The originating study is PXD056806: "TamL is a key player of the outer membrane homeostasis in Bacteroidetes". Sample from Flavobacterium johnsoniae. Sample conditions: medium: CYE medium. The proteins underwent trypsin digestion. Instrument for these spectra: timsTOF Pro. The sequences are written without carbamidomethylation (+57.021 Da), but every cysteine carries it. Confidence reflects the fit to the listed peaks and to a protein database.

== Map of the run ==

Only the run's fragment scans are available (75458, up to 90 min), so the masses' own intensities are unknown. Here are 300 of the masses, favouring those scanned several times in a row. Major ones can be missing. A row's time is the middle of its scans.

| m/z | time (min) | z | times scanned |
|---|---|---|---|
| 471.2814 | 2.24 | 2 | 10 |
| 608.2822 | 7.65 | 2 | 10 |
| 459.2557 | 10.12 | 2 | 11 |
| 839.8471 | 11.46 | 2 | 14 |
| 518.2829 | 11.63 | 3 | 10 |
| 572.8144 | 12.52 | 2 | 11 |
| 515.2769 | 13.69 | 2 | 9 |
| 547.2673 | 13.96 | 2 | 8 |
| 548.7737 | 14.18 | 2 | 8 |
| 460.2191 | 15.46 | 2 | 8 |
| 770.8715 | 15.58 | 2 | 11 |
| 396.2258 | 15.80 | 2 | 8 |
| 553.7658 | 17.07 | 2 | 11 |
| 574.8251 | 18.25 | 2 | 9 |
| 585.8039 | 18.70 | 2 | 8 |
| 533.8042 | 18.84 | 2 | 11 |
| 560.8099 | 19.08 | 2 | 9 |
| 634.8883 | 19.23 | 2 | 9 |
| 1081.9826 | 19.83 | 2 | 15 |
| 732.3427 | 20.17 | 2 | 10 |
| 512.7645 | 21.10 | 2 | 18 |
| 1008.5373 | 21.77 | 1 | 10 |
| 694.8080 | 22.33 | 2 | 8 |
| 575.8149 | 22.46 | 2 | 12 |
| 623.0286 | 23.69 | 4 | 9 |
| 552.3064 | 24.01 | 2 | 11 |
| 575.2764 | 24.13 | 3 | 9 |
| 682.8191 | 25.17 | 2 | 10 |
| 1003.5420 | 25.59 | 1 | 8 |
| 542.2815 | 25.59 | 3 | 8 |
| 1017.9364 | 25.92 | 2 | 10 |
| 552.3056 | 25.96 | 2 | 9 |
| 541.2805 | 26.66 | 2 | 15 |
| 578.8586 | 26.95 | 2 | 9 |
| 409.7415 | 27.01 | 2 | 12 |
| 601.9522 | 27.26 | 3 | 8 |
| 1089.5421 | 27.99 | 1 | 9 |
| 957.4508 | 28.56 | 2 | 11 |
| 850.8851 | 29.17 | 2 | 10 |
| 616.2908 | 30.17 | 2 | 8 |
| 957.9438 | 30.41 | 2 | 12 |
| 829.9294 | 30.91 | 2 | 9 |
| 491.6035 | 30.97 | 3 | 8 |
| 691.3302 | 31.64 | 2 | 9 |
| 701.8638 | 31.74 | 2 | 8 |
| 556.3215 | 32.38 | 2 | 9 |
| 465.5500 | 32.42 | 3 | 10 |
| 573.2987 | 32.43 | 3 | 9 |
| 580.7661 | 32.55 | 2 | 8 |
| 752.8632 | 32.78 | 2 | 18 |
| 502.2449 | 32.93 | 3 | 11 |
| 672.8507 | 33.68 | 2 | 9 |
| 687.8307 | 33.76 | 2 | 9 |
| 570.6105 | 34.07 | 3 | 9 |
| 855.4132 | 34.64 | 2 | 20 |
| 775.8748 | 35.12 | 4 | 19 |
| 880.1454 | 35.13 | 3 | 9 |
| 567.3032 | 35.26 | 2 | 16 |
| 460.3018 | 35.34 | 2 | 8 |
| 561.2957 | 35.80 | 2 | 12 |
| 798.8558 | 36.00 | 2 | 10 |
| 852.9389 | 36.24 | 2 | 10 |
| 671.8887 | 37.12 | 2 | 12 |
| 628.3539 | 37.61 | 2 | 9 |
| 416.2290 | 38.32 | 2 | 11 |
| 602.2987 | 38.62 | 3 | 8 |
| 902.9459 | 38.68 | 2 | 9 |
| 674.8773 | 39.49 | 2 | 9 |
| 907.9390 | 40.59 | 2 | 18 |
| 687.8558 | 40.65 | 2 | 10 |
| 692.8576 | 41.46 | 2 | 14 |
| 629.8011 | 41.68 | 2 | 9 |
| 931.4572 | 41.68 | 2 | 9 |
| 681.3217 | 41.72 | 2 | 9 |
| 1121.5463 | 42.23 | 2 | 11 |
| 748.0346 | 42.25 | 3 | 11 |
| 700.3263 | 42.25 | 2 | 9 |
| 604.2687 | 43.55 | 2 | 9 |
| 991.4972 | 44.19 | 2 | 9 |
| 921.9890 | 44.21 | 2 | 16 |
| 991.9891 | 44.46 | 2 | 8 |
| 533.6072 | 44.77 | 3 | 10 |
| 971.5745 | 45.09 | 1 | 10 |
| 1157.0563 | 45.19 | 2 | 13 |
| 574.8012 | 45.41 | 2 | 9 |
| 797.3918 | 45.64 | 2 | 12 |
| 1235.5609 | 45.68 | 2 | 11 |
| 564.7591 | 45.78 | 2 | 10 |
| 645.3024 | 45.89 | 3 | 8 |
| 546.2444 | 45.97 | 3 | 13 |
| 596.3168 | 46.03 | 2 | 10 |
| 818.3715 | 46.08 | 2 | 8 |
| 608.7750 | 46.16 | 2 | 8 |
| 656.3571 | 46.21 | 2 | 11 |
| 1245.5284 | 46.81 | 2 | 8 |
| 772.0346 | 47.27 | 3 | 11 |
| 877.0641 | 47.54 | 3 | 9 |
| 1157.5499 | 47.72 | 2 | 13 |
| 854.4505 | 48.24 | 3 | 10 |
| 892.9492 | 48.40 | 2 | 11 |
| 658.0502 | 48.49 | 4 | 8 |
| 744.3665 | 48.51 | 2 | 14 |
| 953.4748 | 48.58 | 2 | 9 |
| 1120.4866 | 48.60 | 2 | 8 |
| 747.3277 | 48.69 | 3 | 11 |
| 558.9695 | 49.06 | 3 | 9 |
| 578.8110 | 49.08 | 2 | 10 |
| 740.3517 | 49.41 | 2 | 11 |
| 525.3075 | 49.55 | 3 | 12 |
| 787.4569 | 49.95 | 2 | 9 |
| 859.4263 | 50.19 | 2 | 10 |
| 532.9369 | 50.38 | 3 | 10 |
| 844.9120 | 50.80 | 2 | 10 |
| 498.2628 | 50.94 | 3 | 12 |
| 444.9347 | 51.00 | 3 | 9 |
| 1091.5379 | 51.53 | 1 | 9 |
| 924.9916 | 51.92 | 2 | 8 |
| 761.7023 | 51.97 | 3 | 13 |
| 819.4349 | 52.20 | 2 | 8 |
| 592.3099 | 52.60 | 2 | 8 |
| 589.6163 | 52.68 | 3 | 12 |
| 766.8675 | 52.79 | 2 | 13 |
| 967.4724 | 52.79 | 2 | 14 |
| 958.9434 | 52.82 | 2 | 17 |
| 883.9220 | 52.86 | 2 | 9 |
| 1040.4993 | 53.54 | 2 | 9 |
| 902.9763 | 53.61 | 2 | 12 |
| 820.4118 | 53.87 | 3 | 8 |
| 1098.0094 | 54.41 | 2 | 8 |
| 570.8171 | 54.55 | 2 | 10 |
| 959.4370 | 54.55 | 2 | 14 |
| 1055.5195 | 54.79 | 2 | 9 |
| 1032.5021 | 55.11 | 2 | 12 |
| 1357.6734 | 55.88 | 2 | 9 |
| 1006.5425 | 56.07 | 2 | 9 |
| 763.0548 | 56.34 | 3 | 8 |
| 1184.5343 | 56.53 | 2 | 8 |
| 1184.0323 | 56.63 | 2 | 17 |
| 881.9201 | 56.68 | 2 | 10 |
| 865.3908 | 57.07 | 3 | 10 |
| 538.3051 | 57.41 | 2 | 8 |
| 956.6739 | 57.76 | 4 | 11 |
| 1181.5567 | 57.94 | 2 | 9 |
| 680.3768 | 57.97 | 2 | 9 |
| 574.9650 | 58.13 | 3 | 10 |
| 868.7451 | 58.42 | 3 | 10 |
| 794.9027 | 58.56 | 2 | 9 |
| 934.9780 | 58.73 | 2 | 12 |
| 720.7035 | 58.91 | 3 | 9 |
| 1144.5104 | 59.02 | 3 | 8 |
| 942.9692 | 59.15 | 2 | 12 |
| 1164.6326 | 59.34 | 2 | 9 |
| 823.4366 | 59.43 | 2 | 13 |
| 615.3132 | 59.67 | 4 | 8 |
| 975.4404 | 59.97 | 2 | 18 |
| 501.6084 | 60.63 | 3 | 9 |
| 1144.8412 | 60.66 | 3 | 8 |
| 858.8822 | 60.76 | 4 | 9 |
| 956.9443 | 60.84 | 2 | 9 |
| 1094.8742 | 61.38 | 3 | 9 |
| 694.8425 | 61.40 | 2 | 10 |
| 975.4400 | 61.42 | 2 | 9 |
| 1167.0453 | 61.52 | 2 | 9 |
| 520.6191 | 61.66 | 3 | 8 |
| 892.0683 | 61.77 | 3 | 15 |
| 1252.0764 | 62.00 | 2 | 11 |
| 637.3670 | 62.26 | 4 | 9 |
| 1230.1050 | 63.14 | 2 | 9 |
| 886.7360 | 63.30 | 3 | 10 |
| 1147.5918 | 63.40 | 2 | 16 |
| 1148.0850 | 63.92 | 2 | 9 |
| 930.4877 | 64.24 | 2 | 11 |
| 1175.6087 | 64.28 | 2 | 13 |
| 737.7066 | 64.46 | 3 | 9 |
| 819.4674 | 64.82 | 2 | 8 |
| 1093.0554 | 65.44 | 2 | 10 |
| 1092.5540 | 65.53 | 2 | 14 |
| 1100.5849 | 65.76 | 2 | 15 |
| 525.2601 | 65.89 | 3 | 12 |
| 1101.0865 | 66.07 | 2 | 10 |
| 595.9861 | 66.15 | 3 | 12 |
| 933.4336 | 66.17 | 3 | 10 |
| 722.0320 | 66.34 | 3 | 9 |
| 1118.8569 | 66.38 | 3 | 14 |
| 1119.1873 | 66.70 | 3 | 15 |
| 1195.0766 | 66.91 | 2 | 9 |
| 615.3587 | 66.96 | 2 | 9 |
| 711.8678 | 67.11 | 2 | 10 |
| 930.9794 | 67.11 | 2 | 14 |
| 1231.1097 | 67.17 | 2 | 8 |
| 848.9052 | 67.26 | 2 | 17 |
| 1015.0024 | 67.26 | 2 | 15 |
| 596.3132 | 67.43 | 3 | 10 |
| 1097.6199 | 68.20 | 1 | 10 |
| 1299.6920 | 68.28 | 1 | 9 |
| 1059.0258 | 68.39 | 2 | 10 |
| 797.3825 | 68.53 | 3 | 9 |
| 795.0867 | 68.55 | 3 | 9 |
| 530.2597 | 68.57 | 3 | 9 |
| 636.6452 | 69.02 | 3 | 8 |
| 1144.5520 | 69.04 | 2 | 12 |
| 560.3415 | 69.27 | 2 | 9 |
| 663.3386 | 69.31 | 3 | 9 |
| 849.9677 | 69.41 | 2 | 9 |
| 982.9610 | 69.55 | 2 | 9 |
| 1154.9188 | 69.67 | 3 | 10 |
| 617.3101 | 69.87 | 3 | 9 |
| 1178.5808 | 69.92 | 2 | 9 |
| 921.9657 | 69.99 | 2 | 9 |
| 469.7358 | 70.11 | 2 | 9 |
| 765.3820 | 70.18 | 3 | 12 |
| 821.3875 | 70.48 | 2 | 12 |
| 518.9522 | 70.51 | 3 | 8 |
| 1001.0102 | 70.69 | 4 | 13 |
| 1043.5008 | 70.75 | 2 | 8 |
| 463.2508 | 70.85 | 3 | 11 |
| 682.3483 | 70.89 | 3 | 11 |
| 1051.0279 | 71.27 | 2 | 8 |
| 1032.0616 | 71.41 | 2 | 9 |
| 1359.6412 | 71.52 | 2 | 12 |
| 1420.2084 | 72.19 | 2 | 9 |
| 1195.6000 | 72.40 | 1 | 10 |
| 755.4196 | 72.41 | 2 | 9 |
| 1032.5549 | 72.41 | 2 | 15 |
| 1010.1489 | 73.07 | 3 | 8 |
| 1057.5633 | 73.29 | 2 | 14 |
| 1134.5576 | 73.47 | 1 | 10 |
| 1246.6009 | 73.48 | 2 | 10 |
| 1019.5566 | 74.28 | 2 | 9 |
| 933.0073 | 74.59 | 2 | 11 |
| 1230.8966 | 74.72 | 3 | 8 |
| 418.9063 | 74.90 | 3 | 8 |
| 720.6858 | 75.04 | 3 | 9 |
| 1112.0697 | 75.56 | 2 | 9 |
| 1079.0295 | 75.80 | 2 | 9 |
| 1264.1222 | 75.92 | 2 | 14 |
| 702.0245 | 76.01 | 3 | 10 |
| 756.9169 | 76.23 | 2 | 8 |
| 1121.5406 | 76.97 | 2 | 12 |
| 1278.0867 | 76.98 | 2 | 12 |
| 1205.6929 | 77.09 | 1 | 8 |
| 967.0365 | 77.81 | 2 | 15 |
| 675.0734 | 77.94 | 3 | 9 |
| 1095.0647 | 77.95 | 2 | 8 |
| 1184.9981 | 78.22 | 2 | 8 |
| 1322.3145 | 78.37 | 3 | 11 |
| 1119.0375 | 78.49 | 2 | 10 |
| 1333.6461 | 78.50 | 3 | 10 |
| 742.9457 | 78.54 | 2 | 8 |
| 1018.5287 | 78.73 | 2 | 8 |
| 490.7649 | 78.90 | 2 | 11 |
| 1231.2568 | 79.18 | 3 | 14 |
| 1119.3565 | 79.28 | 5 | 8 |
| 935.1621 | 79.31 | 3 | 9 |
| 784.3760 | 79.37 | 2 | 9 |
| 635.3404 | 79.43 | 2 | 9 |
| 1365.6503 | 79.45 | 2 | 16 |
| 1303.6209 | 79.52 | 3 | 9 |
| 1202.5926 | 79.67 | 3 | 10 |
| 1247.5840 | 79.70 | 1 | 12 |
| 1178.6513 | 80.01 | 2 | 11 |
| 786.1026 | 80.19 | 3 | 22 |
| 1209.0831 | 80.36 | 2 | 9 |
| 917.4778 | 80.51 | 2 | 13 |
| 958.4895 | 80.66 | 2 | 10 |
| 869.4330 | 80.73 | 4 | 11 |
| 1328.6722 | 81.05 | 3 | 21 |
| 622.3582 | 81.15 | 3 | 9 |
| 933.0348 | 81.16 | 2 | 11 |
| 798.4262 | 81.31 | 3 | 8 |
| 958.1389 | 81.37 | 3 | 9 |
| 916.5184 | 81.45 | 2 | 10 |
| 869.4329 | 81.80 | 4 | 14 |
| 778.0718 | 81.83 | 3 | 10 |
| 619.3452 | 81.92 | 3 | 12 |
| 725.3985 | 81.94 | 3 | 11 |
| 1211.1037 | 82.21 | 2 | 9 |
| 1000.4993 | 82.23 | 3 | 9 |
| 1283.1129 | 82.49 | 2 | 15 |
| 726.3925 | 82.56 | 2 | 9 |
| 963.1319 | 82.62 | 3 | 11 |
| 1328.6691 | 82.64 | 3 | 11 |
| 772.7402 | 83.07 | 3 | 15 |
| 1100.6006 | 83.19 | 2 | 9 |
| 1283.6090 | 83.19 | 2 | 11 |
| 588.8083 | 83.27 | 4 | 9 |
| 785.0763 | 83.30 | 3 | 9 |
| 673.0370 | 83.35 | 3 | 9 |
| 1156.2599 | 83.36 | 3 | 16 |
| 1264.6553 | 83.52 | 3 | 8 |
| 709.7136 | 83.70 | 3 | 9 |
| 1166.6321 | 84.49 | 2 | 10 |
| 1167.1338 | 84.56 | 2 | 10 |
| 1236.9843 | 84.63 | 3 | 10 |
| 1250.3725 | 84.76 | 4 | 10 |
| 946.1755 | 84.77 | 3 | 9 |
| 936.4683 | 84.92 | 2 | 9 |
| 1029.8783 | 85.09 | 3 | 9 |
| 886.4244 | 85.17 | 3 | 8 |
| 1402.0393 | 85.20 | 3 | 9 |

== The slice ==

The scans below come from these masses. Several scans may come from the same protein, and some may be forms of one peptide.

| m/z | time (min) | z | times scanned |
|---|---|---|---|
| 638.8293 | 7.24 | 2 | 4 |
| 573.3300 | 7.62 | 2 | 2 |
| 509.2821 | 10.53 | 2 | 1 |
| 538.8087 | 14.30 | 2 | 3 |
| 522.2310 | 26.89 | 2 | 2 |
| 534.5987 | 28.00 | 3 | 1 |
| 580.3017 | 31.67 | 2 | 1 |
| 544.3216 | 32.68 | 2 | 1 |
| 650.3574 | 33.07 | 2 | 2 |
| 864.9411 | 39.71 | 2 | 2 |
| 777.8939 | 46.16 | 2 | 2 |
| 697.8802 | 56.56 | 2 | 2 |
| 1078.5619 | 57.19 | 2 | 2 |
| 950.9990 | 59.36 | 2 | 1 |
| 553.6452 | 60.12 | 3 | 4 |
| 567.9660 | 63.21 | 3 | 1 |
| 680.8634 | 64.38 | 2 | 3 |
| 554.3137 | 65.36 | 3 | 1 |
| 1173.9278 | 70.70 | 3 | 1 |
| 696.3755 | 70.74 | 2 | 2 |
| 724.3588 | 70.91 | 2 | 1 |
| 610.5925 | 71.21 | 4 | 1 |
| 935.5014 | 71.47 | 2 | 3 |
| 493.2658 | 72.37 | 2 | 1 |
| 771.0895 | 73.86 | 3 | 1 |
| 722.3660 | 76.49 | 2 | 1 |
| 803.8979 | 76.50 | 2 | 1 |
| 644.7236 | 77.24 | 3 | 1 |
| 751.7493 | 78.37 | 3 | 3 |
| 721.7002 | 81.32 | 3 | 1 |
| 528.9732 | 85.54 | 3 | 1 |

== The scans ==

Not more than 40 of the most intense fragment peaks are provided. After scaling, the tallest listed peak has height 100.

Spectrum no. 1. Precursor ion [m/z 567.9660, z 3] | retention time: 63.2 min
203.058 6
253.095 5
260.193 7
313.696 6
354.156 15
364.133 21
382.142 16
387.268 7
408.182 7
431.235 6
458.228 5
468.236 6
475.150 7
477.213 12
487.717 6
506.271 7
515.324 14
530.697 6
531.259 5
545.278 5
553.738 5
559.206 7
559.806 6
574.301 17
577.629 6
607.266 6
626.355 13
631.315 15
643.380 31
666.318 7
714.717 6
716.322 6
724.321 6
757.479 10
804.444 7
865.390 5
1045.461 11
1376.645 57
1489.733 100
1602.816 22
Interpretation: VLIDDGGEVSRDWLK (prob. 99%)
Interpreted peaks:
y13: 1489.73
y12: 1376.65
y14: 1602.82
y11++: 631.32
y6: 804.44
y2: 260.19

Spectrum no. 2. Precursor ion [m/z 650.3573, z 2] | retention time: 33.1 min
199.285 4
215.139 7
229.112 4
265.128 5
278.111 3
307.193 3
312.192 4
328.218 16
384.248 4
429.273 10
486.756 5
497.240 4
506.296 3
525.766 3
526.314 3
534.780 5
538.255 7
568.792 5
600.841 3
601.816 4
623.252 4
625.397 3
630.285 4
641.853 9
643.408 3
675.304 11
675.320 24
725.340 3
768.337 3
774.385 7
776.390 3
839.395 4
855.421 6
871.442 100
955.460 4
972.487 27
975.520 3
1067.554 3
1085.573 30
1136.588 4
Interpretation: TLLTPVHYNNK (prob. 99%)
Interpreted peaks:
y7: 871.44
y9: 1085.57
y8: 972.49
y5: 675.32
b3: 328.22
b4: 429.27
precursor-NH3++: 641.85
y6: 774.39
b2: 215.14
y4: 538.26
y9-NH3++: 534.78
y8++: 486.76
b10-NH3++: 568.79
int(LTP): 312.19
y8-NH3: 955.46
b10-NH3: 1136.59
int(YN): 278.11
y9-H2O: 1067.55
b6: 625.40
b5: 526.31
int(PVHYNN): 725.34

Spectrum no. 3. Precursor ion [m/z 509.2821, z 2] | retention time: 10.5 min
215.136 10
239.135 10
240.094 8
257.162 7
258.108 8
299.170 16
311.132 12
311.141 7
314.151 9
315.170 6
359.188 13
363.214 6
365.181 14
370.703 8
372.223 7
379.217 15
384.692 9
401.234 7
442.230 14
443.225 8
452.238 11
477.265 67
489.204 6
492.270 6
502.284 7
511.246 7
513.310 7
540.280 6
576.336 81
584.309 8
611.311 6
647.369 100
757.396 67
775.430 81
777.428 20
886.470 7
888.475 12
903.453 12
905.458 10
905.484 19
Interpretation: LEQAVTQTK (prob. 99%)
Interpreted peaks:
y6: 647.37
y5: 576.34
y7: 775.43
y4: 477.27
int(QAV): 299.17
y7-H2O++: 379.22
b4: 442.23
y3-NH3: 359.19
a2: 215.14
y4++: 239.14
int(EQ): 258.11
y8-H2O: 886.47

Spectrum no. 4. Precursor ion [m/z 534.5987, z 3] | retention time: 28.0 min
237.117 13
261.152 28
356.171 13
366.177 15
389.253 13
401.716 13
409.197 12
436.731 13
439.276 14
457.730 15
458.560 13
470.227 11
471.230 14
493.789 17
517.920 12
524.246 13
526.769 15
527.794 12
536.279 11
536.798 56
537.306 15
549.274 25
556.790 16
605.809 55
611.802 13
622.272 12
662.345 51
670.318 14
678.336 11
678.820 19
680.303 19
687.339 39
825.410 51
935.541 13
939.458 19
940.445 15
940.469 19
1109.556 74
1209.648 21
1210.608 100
Interpretation: EVYTGLNYGTDKNK (prob. 99%)
Interpreted peaks:
y11: 1210.61
y10: 1109.56
y11++: 605.81
y6: 662.35
y7: 825.41
y12++: 687.34
y2: 261.15
y12-NH3++: 678.82
y8 iso1: 940.47
y8: 939.46
b8: 940.45
y9++: 526.77
y3: 389.25
y12+++: 458.56
y8++: 470.23
y12-H2O++: 678.34

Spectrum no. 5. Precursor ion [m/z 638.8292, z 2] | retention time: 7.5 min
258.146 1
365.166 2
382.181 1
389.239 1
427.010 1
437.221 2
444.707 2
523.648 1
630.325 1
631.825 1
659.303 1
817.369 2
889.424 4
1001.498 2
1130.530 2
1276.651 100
Interpretation: SRAQESSAAIEK (prob. 90%)
Interpreted peaks:
b11: 1130.53
b8: 817.37
b9++: 444.71
b10: 1001.50
y3: 389.24
b6: 659.30

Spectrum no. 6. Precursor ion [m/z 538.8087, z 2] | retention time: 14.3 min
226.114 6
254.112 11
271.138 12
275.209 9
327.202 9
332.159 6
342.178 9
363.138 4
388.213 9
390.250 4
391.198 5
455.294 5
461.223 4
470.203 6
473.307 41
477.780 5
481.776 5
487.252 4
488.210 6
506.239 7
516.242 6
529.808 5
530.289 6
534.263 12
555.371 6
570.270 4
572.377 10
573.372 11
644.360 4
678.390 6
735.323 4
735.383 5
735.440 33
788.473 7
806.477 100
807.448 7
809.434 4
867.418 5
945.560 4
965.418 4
Interpretation: NGVAYVPTKK (prob. 99%)
Interpreted peaks:
y7: 806.48
y4: 473.31
y6: 735.44
b3: 271.14
b3-NH3: 254.11
y5: 572.38
b4: 342.18
y2: 275.21
int(PTK): 327.20
y7-H2O: 788.47
b5-NH3: 488.21
y4-H2O: 455.29
precursor-H2O++: 529.81
int(GVAY): 391.20

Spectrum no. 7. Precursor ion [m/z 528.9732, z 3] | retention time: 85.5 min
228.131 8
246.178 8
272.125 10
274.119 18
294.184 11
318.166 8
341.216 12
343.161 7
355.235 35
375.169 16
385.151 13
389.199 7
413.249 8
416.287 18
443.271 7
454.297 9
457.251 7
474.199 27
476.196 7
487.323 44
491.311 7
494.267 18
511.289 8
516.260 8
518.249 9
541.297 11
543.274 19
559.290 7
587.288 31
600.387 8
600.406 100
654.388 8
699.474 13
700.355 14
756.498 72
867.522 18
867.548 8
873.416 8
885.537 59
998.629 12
Interpretation: AEMAALIEGVLAAVVK (prob. 99%)
Interpreted peaks:
y6: 600.41
y8: 756.50
y9: 885.54
y5: 487.32
int(VLAA): 355.24
b6: 587.29
b5: 474.20
y9-H2O: 867.52
y4: 416.29
int(MAA): 274.12
b4-H2O: 385.15
y7: 699.47
int(GVLA): 341.22
y10: 998.63
y2: 246.18
a6: 559.29
y9++: 443.27

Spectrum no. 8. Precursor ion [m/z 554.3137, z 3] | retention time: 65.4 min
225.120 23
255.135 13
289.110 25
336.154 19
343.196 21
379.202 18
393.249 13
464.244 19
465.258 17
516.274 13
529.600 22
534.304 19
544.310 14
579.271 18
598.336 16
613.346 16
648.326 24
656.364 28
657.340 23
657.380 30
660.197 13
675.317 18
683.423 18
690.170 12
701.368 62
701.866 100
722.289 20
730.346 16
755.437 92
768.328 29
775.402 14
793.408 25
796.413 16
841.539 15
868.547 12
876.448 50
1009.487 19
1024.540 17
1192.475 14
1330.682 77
Interpretation: LRDLTGVITIDPGYK (prob. 90%)
Interpreted peaks:
b7: 755.44
b6: 656.36
y7: 793.41
y4: 464.24
y6-NH3: 675.32
y5: 579.27

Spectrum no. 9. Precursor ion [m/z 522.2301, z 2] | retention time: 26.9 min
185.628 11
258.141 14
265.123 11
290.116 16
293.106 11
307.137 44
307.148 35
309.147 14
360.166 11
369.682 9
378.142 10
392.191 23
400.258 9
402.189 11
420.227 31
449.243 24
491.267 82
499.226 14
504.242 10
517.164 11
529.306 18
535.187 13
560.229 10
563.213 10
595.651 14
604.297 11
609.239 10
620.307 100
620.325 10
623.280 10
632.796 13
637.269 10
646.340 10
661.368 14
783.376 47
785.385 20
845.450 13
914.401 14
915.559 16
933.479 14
Interpretation: EMYEAICK (prob. 99%)
Interpreted peaks:
y5: 620.31
y4: 491.27
y6: 783.38
y2: 307.15
y3: 420.23
y6++: 392.19
y2-NH3: 290.12
y7: 914.40
b4-H2O: 535.19

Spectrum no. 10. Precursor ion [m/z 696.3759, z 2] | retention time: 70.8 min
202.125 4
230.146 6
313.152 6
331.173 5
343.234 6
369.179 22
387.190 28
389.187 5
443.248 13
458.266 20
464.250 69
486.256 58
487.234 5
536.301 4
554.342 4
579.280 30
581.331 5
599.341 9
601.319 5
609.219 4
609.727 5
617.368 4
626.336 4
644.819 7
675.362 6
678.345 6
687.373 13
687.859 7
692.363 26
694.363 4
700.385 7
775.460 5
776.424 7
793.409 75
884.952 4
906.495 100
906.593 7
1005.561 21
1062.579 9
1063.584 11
Against scan 8, this peptide measures about 269.18 Da lighter. The peaks in common include scan 8's y4, y5 and y7. Moved by the same mass: scan 8's b6 to 387.19 (b4 here), b7 to 486.26 (b5 here).
Interpretation: DLTGVITIDPGYK (prob. 99%)
Interpreted peaks:
y8: 906.50
y7: 793.41
y4: 464.25
b5: 486.26
y5: 579.28
b4: 387.19
y6: 692.36
b4-H2O: 369.18
y9: 1005.56
int(ITID): 443.25
precursor-H2O++: 687.37
y10 iso1: 1063.58
b6: 599.34
y10: 1062.58
b7: 700.39
precursor-NH3++: 687.86
b6-H2O: 581.33

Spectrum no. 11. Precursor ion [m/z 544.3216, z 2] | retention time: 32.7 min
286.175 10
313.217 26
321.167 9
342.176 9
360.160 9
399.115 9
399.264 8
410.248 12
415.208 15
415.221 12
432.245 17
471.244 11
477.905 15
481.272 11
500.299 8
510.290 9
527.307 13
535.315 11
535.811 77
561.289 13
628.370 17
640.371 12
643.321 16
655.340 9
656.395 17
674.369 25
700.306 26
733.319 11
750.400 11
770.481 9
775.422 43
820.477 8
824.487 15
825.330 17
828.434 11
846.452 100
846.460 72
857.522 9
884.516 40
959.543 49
Interpretation: KIATLEIDGK (prob. 99%)
Interpreted peaks:
precursor-NH3++: 535.81
y8: 846.46
y9: 959.54
y7: 775.42
b8: 884.52
b3: 313.22
y6: 674.37
y4: 432.25
b6: 656.40
y5: 561.29
y4-NH3: 415.22
y8-H2O: 828.43
int(LEID): 471.24
precursor-H2O++: 535.32
int(IAT): 286.18
int(IATL): 399.26

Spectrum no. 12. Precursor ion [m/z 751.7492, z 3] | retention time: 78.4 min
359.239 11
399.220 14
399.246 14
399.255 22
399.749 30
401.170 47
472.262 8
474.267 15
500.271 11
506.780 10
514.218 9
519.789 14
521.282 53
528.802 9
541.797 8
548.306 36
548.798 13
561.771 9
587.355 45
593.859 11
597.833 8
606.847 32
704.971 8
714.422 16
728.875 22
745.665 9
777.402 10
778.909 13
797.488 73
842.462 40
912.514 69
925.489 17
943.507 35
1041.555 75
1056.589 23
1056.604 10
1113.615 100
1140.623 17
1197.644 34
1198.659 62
Interpretation: KAATEVLETLGVEDPILDIAR (prob. 99%)
Interpreted peaks:
b11: 1113.62
y9: 1041.56
y7: 797.49
y8: 912.51
y9++: 521.28
y5: 587.36
b8: 842.46
b11-H2O++: 548.31
b9: 943.51
y11: 1197.64
b12++: 606.85
b10: 1056.59
b14++: 728.88
b9-H2O: 925.49
y10: 1140.62
y4: 474.27
b10-H2O++: 519.79
int(LGVE): 399.22
y7++: 399.25
b11-NH3++: 548.80
y3: 359.24
b15++: 777.40
b10++: 528.80
b9++: 472.26
b12-H2O++: 597.83

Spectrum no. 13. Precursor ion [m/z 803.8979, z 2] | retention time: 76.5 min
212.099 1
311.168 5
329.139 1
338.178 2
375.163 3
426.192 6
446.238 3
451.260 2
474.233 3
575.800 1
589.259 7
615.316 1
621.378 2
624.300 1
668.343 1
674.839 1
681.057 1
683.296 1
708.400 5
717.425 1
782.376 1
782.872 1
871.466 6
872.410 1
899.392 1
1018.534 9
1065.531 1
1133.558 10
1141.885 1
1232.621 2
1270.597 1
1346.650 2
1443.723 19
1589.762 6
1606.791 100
Interpretation: YPNVDFYSGIIYR (prob. 99%)
Interpreted peaks:
precursor: 1606.79
y12: 1443.72
y9: 1133.56
y8: 1018.53
b5: 589.26
y7: 871.47
y6: 708.40
int(PNV): 311.17
b4: 474.23
b3: 375.16
a4: 446.24
y5: 621.38
y10: 1232.62
y11: 1346.65
y2: 338.18
y3: 451.26
b7: 899.39

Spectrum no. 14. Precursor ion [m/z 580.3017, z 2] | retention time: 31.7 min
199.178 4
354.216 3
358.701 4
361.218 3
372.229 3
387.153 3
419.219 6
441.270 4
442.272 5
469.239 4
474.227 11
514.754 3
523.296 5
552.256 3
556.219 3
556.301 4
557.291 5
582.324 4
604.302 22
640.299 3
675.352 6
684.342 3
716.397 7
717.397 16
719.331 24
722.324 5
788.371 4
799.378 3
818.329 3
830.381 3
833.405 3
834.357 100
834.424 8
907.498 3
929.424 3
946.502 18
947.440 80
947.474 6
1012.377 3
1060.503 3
Interpretation: VLIDDGGEVSR (prob. 99%)
Interpreted peaks:
y8: 834.36
y9: 947.44
y7: 719.33
y6: 604.30
y9++: 474.23
b5: 556.30
b4: 441.27
b8: 799.38
y3: 361.22
y9-H2O: 929.42

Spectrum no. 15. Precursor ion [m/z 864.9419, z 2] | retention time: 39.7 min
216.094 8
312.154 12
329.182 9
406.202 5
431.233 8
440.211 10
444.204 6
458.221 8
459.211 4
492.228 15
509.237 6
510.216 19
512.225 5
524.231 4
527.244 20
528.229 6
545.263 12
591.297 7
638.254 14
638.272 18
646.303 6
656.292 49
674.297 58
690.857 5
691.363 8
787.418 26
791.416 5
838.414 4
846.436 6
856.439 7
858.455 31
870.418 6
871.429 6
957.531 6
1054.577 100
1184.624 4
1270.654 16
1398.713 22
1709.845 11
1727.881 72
Interpretation: no peptide assigned
Some peaks fit a peptide that may have been co-isolated: ETVQSEPVAPVVSEEK (2+), giving b4 458.22, y4 492.23, y5 591.30, b6 674.30, y7 787.42, y8 858.46, b8 870.42, y9 957.53, y10 1054.58, y12 1270.65, y13 1398.71

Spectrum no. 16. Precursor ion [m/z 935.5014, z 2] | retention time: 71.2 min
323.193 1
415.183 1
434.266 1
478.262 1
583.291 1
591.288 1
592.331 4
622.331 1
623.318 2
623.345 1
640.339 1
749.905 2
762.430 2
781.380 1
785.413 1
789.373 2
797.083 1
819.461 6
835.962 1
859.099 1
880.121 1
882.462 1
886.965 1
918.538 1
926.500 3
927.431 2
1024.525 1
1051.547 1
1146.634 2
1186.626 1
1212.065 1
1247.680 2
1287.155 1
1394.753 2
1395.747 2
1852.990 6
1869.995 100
Interpretation: EAFKFTEVVNLGTTSVK (prob. 99%)
Interpreted peaks:
precursor: 1870.00
y8: 819.46
y6: 592.33
precursor-H2O++: 926.50
y12: 1247.68
y11: 1146.63
y13 iso1: 1395.75
y13: 1394.75
b5: 623.32
y9: 918.54
b9: 1051.55
b10++: 583.29
y4: 434.27

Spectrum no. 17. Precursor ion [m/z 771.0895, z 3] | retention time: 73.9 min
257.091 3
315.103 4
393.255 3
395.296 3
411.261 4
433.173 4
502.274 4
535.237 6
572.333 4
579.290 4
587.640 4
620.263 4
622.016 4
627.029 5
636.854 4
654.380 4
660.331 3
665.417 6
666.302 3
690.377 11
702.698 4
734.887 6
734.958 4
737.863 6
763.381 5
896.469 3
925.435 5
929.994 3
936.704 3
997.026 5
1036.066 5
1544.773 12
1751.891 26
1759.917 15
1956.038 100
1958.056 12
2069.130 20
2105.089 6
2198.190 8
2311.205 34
Interpretation: IELPVITGSENESAIDINKLR (prob. 90%)
Interpreted peaks:
y18: 1956.04
y19: 2069.13
y16: 1759.92
y19+++: 690.38
y20: 2198.19
b6: 665.42
int(PVIT): 411.26
y11++: 636.85
y17++: 929.99

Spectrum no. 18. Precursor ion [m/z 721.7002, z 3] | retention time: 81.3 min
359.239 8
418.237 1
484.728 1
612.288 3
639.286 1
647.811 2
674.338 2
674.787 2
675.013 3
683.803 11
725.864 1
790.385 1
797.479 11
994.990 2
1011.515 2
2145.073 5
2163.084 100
Interpretation: AATEVLETLGVEDPILDIAR with a calcium ion in place of two protons (+37.947 Da) (unlocalised) (prob. 40%)
Interpreted peaks:
precursor: 2163.08
y7: 797.48
y3: 359.24
y18+++: 674.34

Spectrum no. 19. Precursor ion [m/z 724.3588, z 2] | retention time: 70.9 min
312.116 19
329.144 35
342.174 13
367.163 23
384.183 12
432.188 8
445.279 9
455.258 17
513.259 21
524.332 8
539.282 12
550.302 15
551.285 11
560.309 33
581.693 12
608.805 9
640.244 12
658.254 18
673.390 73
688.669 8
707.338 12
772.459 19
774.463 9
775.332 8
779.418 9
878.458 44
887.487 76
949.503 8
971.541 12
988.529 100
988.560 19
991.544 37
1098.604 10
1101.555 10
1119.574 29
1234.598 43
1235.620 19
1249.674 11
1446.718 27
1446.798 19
Interpretation: VNDMTDVIDNALK (prob. 99%)
Interpreted peaks:
y9: 988.53
y8: 887.49
y6: 673.39
y11: 1234.60
b3: 329.14
y5: 560.31
y10: 1119.57
y7: 772.46
b6-H2O: 658.25
y10-H2O++: 551.29
y10-H2O: 1101.56
y4: 445.28
y11-H2O++: 608.81
b7: 775.33

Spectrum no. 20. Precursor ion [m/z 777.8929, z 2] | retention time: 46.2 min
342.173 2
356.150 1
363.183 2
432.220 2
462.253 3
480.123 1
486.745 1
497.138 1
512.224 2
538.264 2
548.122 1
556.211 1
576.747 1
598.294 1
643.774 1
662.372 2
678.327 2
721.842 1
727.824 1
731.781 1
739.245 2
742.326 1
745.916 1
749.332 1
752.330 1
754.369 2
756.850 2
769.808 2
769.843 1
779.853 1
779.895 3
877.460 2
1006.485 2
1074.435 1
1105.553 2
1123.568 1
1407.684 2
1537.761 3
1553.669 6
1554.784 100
Interpretation: KGYTVAWATDVSEK (prob. 90%)
Interpreted peaks:
precursor: 1554.78
y4: 462.25
y10: 1105.55
b10-H2O++: 538.26
b4-H2O: 432.22
y9: 1006.49
b8: 877.46
y3: 363.18
y6: 678.33

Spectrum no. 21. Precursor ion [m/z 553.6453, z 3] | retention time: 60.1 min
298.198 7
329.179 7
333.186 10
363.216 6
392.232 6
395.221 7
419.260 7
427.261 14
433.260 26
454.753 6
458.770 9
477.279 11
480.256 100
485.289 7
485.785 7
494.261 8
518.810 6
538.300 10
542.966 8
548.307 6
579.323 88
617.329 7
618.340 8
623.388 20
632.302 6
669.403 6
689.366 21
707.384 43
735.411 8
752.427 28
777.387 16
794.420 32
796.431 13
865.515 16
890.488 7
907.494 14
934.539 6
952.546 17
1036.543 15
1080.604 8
Interpretation: LGKQPVELSQVFSAR (prob. 99%)
Interpreted peaks:
y4: 480.26
y5: 579.32
y6: 707.38
y7: 794.42
b7: 752.43
b8++: 433.26
y6-H2O: 689.37
b6: 623.39
b9: 952.55
b8: 865.52
y7-NH3: 777.39
y9: 1036.54
y8: 907.49
b4: 427.26
y3: 333.19
b7-NH3: 735.41
b10: 1080.60
int(LSQ): 329.18
b9-H2O: 934.54

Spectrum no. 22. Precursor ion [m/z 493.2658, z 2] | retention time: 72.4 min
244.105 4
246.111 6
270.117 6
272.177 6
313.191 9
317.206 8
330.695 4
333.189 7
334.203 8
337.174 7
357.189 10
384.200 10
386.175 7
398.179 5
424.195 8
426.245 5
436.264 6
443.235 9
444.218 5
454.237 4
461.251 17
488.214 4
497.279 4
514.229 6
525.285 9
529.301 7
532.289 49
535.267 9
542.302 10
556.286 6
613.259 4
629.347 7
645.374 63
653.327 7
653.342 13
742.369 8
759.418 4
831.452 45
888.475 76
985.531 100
Interpretation: PGWIAQWK (prob. 99%)
Interpreted peaks:
precursor: 985.53
y7: 888.48
y5: 645.37
y4: 532.29
y6: 831.45
y3: 461.25
b6: 653.34
int(GWI): 357.19
b5: 525.29
y2: 333.19

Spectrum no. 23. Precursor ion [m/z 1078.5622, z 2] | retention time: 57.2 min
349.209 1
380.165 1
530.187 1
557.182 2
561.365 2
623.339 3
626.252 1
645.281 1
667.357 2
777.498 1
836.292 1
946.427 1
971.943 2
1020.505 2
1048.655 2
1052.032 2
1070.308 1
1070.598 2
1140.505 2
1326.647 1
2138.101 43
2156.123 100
Interpretation: unknown

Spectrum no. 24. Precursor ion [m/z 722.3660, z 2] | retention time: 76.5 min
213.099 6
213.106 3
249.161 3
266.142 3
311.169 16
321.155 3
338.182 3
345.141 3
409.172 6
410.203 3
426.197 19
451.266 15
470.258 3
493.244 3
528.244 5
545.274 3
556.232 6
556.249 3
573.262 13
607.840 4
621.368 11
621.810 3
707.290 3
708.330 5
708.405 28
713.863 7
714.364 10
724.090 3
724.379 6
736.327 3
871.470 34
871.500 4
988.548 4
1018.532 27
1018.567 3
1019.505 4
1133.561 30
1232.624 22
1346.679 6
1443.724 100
Against scan 13, the neutral mass is about 163.06 Da lighter. Shared peaks include that scan's y3, y5, y6, y7, y8, y9, y10 and y11. Moved by the same mass: scan 13's b4 to 311.17 (b3 here), b5 to 426.20 (b4 here), b7 to 736.33 (b6 here).
Interpretation: PNVDFYSGIIYR (prob. 99%)
Interpreted peaks:
precursor: 1443.72
y7: 871.47
y9: 1133.56
y6: 708.41
y8: 1018.53
y10: 1232.62
b4: 426.20
b3: 311.17
y3: 451.27
b5: 573.26
y5: 621.37
precursor-NH3++ iso1: 714.36
precursor-NH3++: 713.86
y11: 1346.68
b4-NH3: 409.17
b5-NH3: 556.23
a6: 708.33
y2-NH3: 321.16
a5: 545.27
b6: 736.33
y2: 338.18

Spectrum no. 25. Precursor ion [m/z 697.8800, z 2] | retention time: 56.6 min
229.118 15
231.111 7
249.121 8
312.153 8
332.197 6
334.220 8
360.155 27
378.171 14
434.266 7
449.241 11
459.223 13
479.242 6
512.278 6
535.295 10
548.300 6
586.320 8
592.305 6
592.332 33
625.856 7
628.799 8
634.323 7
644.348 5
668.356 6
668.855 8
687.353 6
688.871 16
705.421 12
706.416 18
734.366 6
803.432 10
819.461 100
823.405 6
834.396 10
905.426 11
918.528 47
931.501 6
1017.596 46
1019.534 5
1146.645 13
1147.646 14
Relative to scan 16, the neutral mass is about 475.24 Da lighter. Shared peaks include that scan's y4, y6, y8, y9 and y11.
Interpretation: FTEVVNLGTTSVK (prob. 99%)
Interpreted peaks:
y8: 819.46
y9: 918.53
y10: 1017.60
y6: 592.33
b3-H2O: 360.16
precursor-H2O++: 688.87
int(EV): 229.12
b3: 378.17
y11 iso1: 1147.65
y11: 1146.65
b4-H2O: 459.22
y7: 705.42
b7: 803.43
b2: 249.12
b2-H2O: 231.11
y4: 434.27

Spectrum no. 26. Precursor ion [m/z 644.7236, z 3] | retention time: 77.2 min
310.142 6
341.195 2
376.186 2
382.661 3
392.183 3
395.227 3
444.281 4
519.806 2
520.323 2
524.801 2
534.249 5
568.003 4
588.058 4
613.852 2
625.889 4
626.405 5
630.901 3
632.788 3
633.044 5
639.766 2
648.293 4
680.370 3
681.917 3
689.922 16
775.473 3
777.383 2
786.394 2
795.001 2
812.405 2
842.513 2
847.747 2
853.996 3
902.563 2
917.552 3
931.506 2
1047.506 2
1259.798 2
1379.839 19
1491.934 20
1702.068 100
Interpretation: ETPLIQVIDRPILPLSK (prob. 90%)
Interpreted peaks:
y15: 1702.07
y13: 1491.93
y12++: 689.92
b3-H2O: 310.14
y4: 444.28
y11++: 625.89
y15-H2O++: 842.51

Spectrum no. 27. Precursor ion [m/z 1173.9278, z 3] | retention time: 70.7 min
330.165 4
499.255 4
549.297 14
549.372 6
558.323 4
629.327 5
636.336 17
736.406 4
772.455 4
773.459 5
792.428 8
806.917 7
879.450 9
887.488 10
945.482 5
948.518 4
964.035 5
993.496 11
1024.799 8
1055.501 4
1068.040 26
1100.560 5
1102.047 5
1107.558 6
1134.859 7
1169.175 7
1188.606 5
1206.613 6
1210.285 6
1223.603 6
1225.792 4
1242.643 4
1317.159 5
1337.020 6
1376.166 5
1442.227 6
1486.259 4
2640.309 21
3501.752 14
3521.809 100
Interpretation: AKATSVTIDPSNVTPEQ(+0.98)LAQFNQAQSGVSSSLSR (prob. 30%); alternatively AKATSVTIDPSNVTPEQLAQ(+0.98)FNQAQSGVSSSLSR (prob. 25%); alternatively AKATSVTIDPSNVTPEQLAQFN(+0.98)QAQSGVSSSLSR (prob. 15%); alternatively AKATSVTIDPSN(+0.98)VTPEQLAQFNQAQSGVSSSLSR (prob. 10%)
Interpreted peaks under the best match:
y20++: 1068.04
y6: 636.34
y5: 549.30
b9: 887.49
y9: 879.45
y8: 792.43
y12: 1206.61
y32+++: 1107.56
b21++: 1100.56
y25++: 1317.16
y12-H2O: 1188.61
int(TID): 330.17
b6: 558.32
b8: 772.46
b29++: 1486.26
int(PSNVT): 499.26

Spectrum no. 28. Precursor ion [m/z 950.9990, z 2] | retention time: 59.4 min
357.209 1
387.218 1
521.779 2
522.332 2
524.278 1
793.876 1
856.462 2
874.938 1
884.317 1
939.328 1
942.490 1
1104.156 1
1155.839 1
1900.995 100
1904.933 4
Interpretation: TRFNEAVQVYNGYVLK (prob. 60%)
Interpreted peaks:
precursor: 1901.00
y4: 522.33
y7: 856.46
b3-H2O: 387.22
precursor-NH3++: 942.49

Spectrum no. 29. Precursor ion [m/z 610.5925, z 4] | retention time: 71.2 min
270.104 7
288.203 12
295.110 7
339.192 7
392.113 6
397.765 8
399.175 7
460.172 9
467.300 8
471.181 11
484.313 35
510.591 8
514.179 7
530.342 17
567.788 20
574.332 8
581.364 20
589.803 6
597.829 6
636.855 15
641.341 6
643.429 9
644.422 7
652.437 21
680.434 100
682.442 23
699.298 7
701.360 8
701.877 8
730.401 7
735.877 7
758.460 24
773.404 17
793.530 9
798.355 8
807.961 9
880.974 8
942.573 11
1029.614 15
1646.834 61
Interpretation: KIELPVITGSENESAIDINKLR (prob. 99%)
Interpreted peaks:
b6: 680.43
y15: 1646.83
b4: 484.31
y6: 758.46
a6: 652.44
b5: 581.36
y4: 530.34
y14++: 773.40
y11++: 636.86
y9: 1029.61
y2: 288.20
y8: 942.57
y5: 643.43
b7: 793.53
b9-H2O++: 467.30
y12++: 701.36
y13-H2O++: 735.88

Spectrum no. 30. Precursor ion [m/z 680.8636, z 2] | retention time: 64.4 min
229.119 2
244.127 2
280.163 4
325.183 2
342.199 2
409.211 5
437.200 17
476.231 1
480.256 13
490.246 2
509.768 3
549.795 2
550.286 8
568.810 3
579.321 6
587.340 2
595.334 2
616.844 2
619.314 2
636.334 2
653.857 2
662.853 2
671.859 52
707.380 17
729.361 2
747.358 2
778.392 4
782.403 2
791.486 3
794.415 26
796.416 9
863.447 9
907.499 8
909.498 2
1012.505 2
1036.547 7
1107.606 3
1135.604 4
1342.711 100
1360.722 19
Compared with scan 21, this peptide measures about 298.20 Da lighter. Recurring here: scan 21's y4, y5, y6, y7, y8 and y9. Shifted by that mass: that scan's b6 to 325.18 (b3 here), b10 to 782.40 (b7 here).
Interpretation: QPVELSQVFSAR (prob. 99%)
Interpreted peaks:
precursor-H2O++: 671.86
y7: 794.42
precursor: 1360.72
y6: 707.38
b4-NH3: 437.20
y4: 480.26
b8-H2O: 863.45
y8: 907.50
b5-NH3: 550.29
y9: 1036.55
y5: 579.32
y10: 1135.60
y9-H2O++: 509.77
y11++: 616.84
int(VE): 229.12
int(VEL): 342.20
b6-H2O: 636.33
b3: 325.18
b7: 782.40

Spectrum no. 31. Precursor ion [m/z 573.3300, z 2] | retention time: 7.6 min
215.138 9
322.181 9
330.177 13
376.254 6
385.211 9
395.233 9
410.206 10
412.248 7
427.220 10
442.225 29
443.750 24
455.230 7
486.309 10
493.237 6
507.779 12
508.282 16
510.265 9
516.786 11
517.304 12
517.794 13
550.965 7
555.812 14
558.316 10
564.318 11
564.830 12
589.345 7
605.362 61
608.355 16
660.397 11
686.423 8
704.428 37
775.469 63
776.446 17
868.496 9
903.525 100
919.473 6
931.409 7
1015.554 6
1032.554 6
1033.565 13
Against scan 3, this peptide measures about 128.10 Da heavier. Shared peaks include scan 3's b4. Shifted by that mass: that scan's y4 to 605.36 (y5 here), y5 to 704.43 (y6 here), y6 to 775.47 (y7 here), y7 to 903.53 (y8 here).
Interpretation: LEQAVTQTKK (prob. 99%)
Interpreted peaks:
y8: 903.53
y7: 775.47
y5: 605.36
y6: 704.43
b4: 442.23
y8-NH3++: 443.75
y9-NH3++: 508.28
y9-H2O++: 507.78
y9++: 516.79
precursor-H2O++: 564.32
y4-H2O: 486.31
a2: 215.14
y6-H2O: 686.42
y9-NH3: 1015.55
y9: 1032.55
y3: 376.25

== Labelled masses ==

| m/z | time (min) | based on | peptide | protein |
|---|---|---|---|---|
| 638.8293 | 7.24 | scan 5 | SRAQESSAAIEK | Uncharacterized protein (A0A1M5HM32) |
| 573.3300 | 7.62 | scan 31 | LEQAVTQTKK | Uncharacterized protein (A0A1M5HM32) |
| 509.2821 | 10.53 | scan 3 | LEQAVTQTK | Uncharacterized protein (A0A1M5HM32) |
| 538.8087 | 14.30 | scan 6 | NGVAYVPTKK | Aminopeptidase (A0A1M6Q3V5) |
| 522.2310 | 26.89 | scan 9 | EMYEAICK | Citrate synthase (A0A1M5L6G4) |
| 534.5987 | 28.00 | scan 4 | EVYTGLNYGTDKNK | Aminopeptidase (A0A1M6Q3V5) |
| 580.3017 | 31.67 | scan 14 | VLIDDGGEVSR | Uncharacterized protein (A0A1M5HM32) |
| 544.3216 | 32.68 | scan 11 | KIATLEIDGK | Citrate synthase (A0A1M5L6G4) |
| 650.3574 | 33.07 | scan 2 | TLLTPVHYNNK | Lipopolysaccharide biosynthesis protein (A5FN30) |
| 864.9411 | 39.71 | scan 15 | unlabelled | - |
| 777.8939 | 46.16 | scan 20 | KGYTVAWATDVSEK | Aminopeptidase (A0A1M6Q3V5) |
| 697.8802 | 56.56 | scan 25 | FTEVVNLGTTSVK | Aminopeptidase (A0A1M6Q3V5) |
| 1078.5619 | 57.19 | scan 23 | unlabelled | - |
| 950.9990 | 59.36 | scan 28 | TRFNEAVQVYNGYVLK (uncertain) | LemA protein (A0A1M6S338), if the peptide is right |
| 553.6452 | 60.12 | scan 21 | LGKQPVELSQVFSAR | Aminopeptidase (A0A1M6Q3V5) |
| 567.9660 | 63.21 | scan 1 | VLIDDGGEVSRDWLK | Uncharacterized protein (A0A1M5HM32) |
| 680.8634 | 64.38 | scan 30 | QPVELSQVFSAR | Aminopeptidase (A0A1M6Q3V5) |
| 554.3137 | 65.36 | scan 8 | LRDLTGVITIDPGYK | Citrate synthase (A0A1M5L6G4) |
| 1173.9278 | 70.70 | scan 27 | AKATSVTIDPSNVTPEQ(+0.98)LAQFNQAQSGVSSSLSR (only a guess) | LemA protein (A0A1M6S338), if the peptide is right |
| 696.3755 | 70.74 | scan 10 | DLTGVITIDPGYK | Citrate synthase (A0A1M5L6G4) |
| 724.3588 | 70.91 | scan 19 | VNDMTDVIDNALK | Aminopeptidase (A0A1M6Q3V5) |
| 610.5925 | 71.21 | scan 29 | KIELPVITGSENESAIDINKLR | Citrate synthase (A0A1M5L6G4) |
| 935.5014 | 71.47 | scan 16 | EAFKFTEVVNLGTTSVK | Aminopeptidase (A0A1M6Q3V5) |
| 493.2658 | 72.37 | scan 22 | PGWIAQWK | Citrate synthase (A0A1M5L6G4) |
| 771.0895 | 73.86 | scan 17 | IELPVITGSENESAIDINKLR | Citrate synthase (A0A1M5L6G4) |
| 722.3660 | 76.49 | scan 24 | PNVDFYSGIIYR | Citrate synthase (A0A1M5L6G4) |
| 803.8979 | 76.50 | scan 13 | YPNVDFYSGIIYR | Citrate synthase (A0A1M5L6G4) |
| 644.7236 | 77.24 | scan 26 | ETPLIQVIDRPILPLSK | Lipopolysaccharide biosynthesis protein (A5FN30) |
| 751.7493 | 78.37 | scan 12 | KAATEVLETLGVEDPILDIAR | Citrate synthase (A0A1M5L6G4) |
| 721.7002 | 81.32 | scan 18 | AATEVLETLGVEDPILDIAR and a calcium ion in place of two protons (+37.947 Da), position not fixed by the fragments (only a guess) | Citrate synthase (A0A1M5L6G4), if the peptide is right |
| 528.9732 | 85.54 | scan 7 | AEMAALIEGVLAAVVK | Aminopeptidase (A0A1M6Q3V5) |

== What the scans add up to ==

- Scans 1, 3, 5, 14 and 31: 5 peptides of Uncharacterized protein (SAMN05444388_101917, A0A1M5HM32). These scans cover residues 10-21 and 152-176 of its 559 residues.
- Scans 2 and 26: 2 peptides of Lipopolysaccharide biosynthesis protein (Fjoh_0352, A5FN30). These scans cover residues 113-123 and 305-321 of its 357 residues.
- Scans 4, 6, 7, 16, 19, 20, 21, 25 and 30: 9 peptides of Aminopeptidase (SAMN05444388_101787, A0A1M6Q3V5). These scans cover residues 42-58, 82-96, 137-150, 152-167, 253-279 and 285-294 of its 398 residues.
- Scans 8, 9, 10, 11, 12, 13, 17, 22, 24 and 29: 10 peptides of Citrate synthase (SAMN05444388_103357, A0A1M5L6G4). These scans cover residues 3-47, 156-163, 321-341, 359-371 and 390-397 of its 425 residues. Scan 18 may belong here too.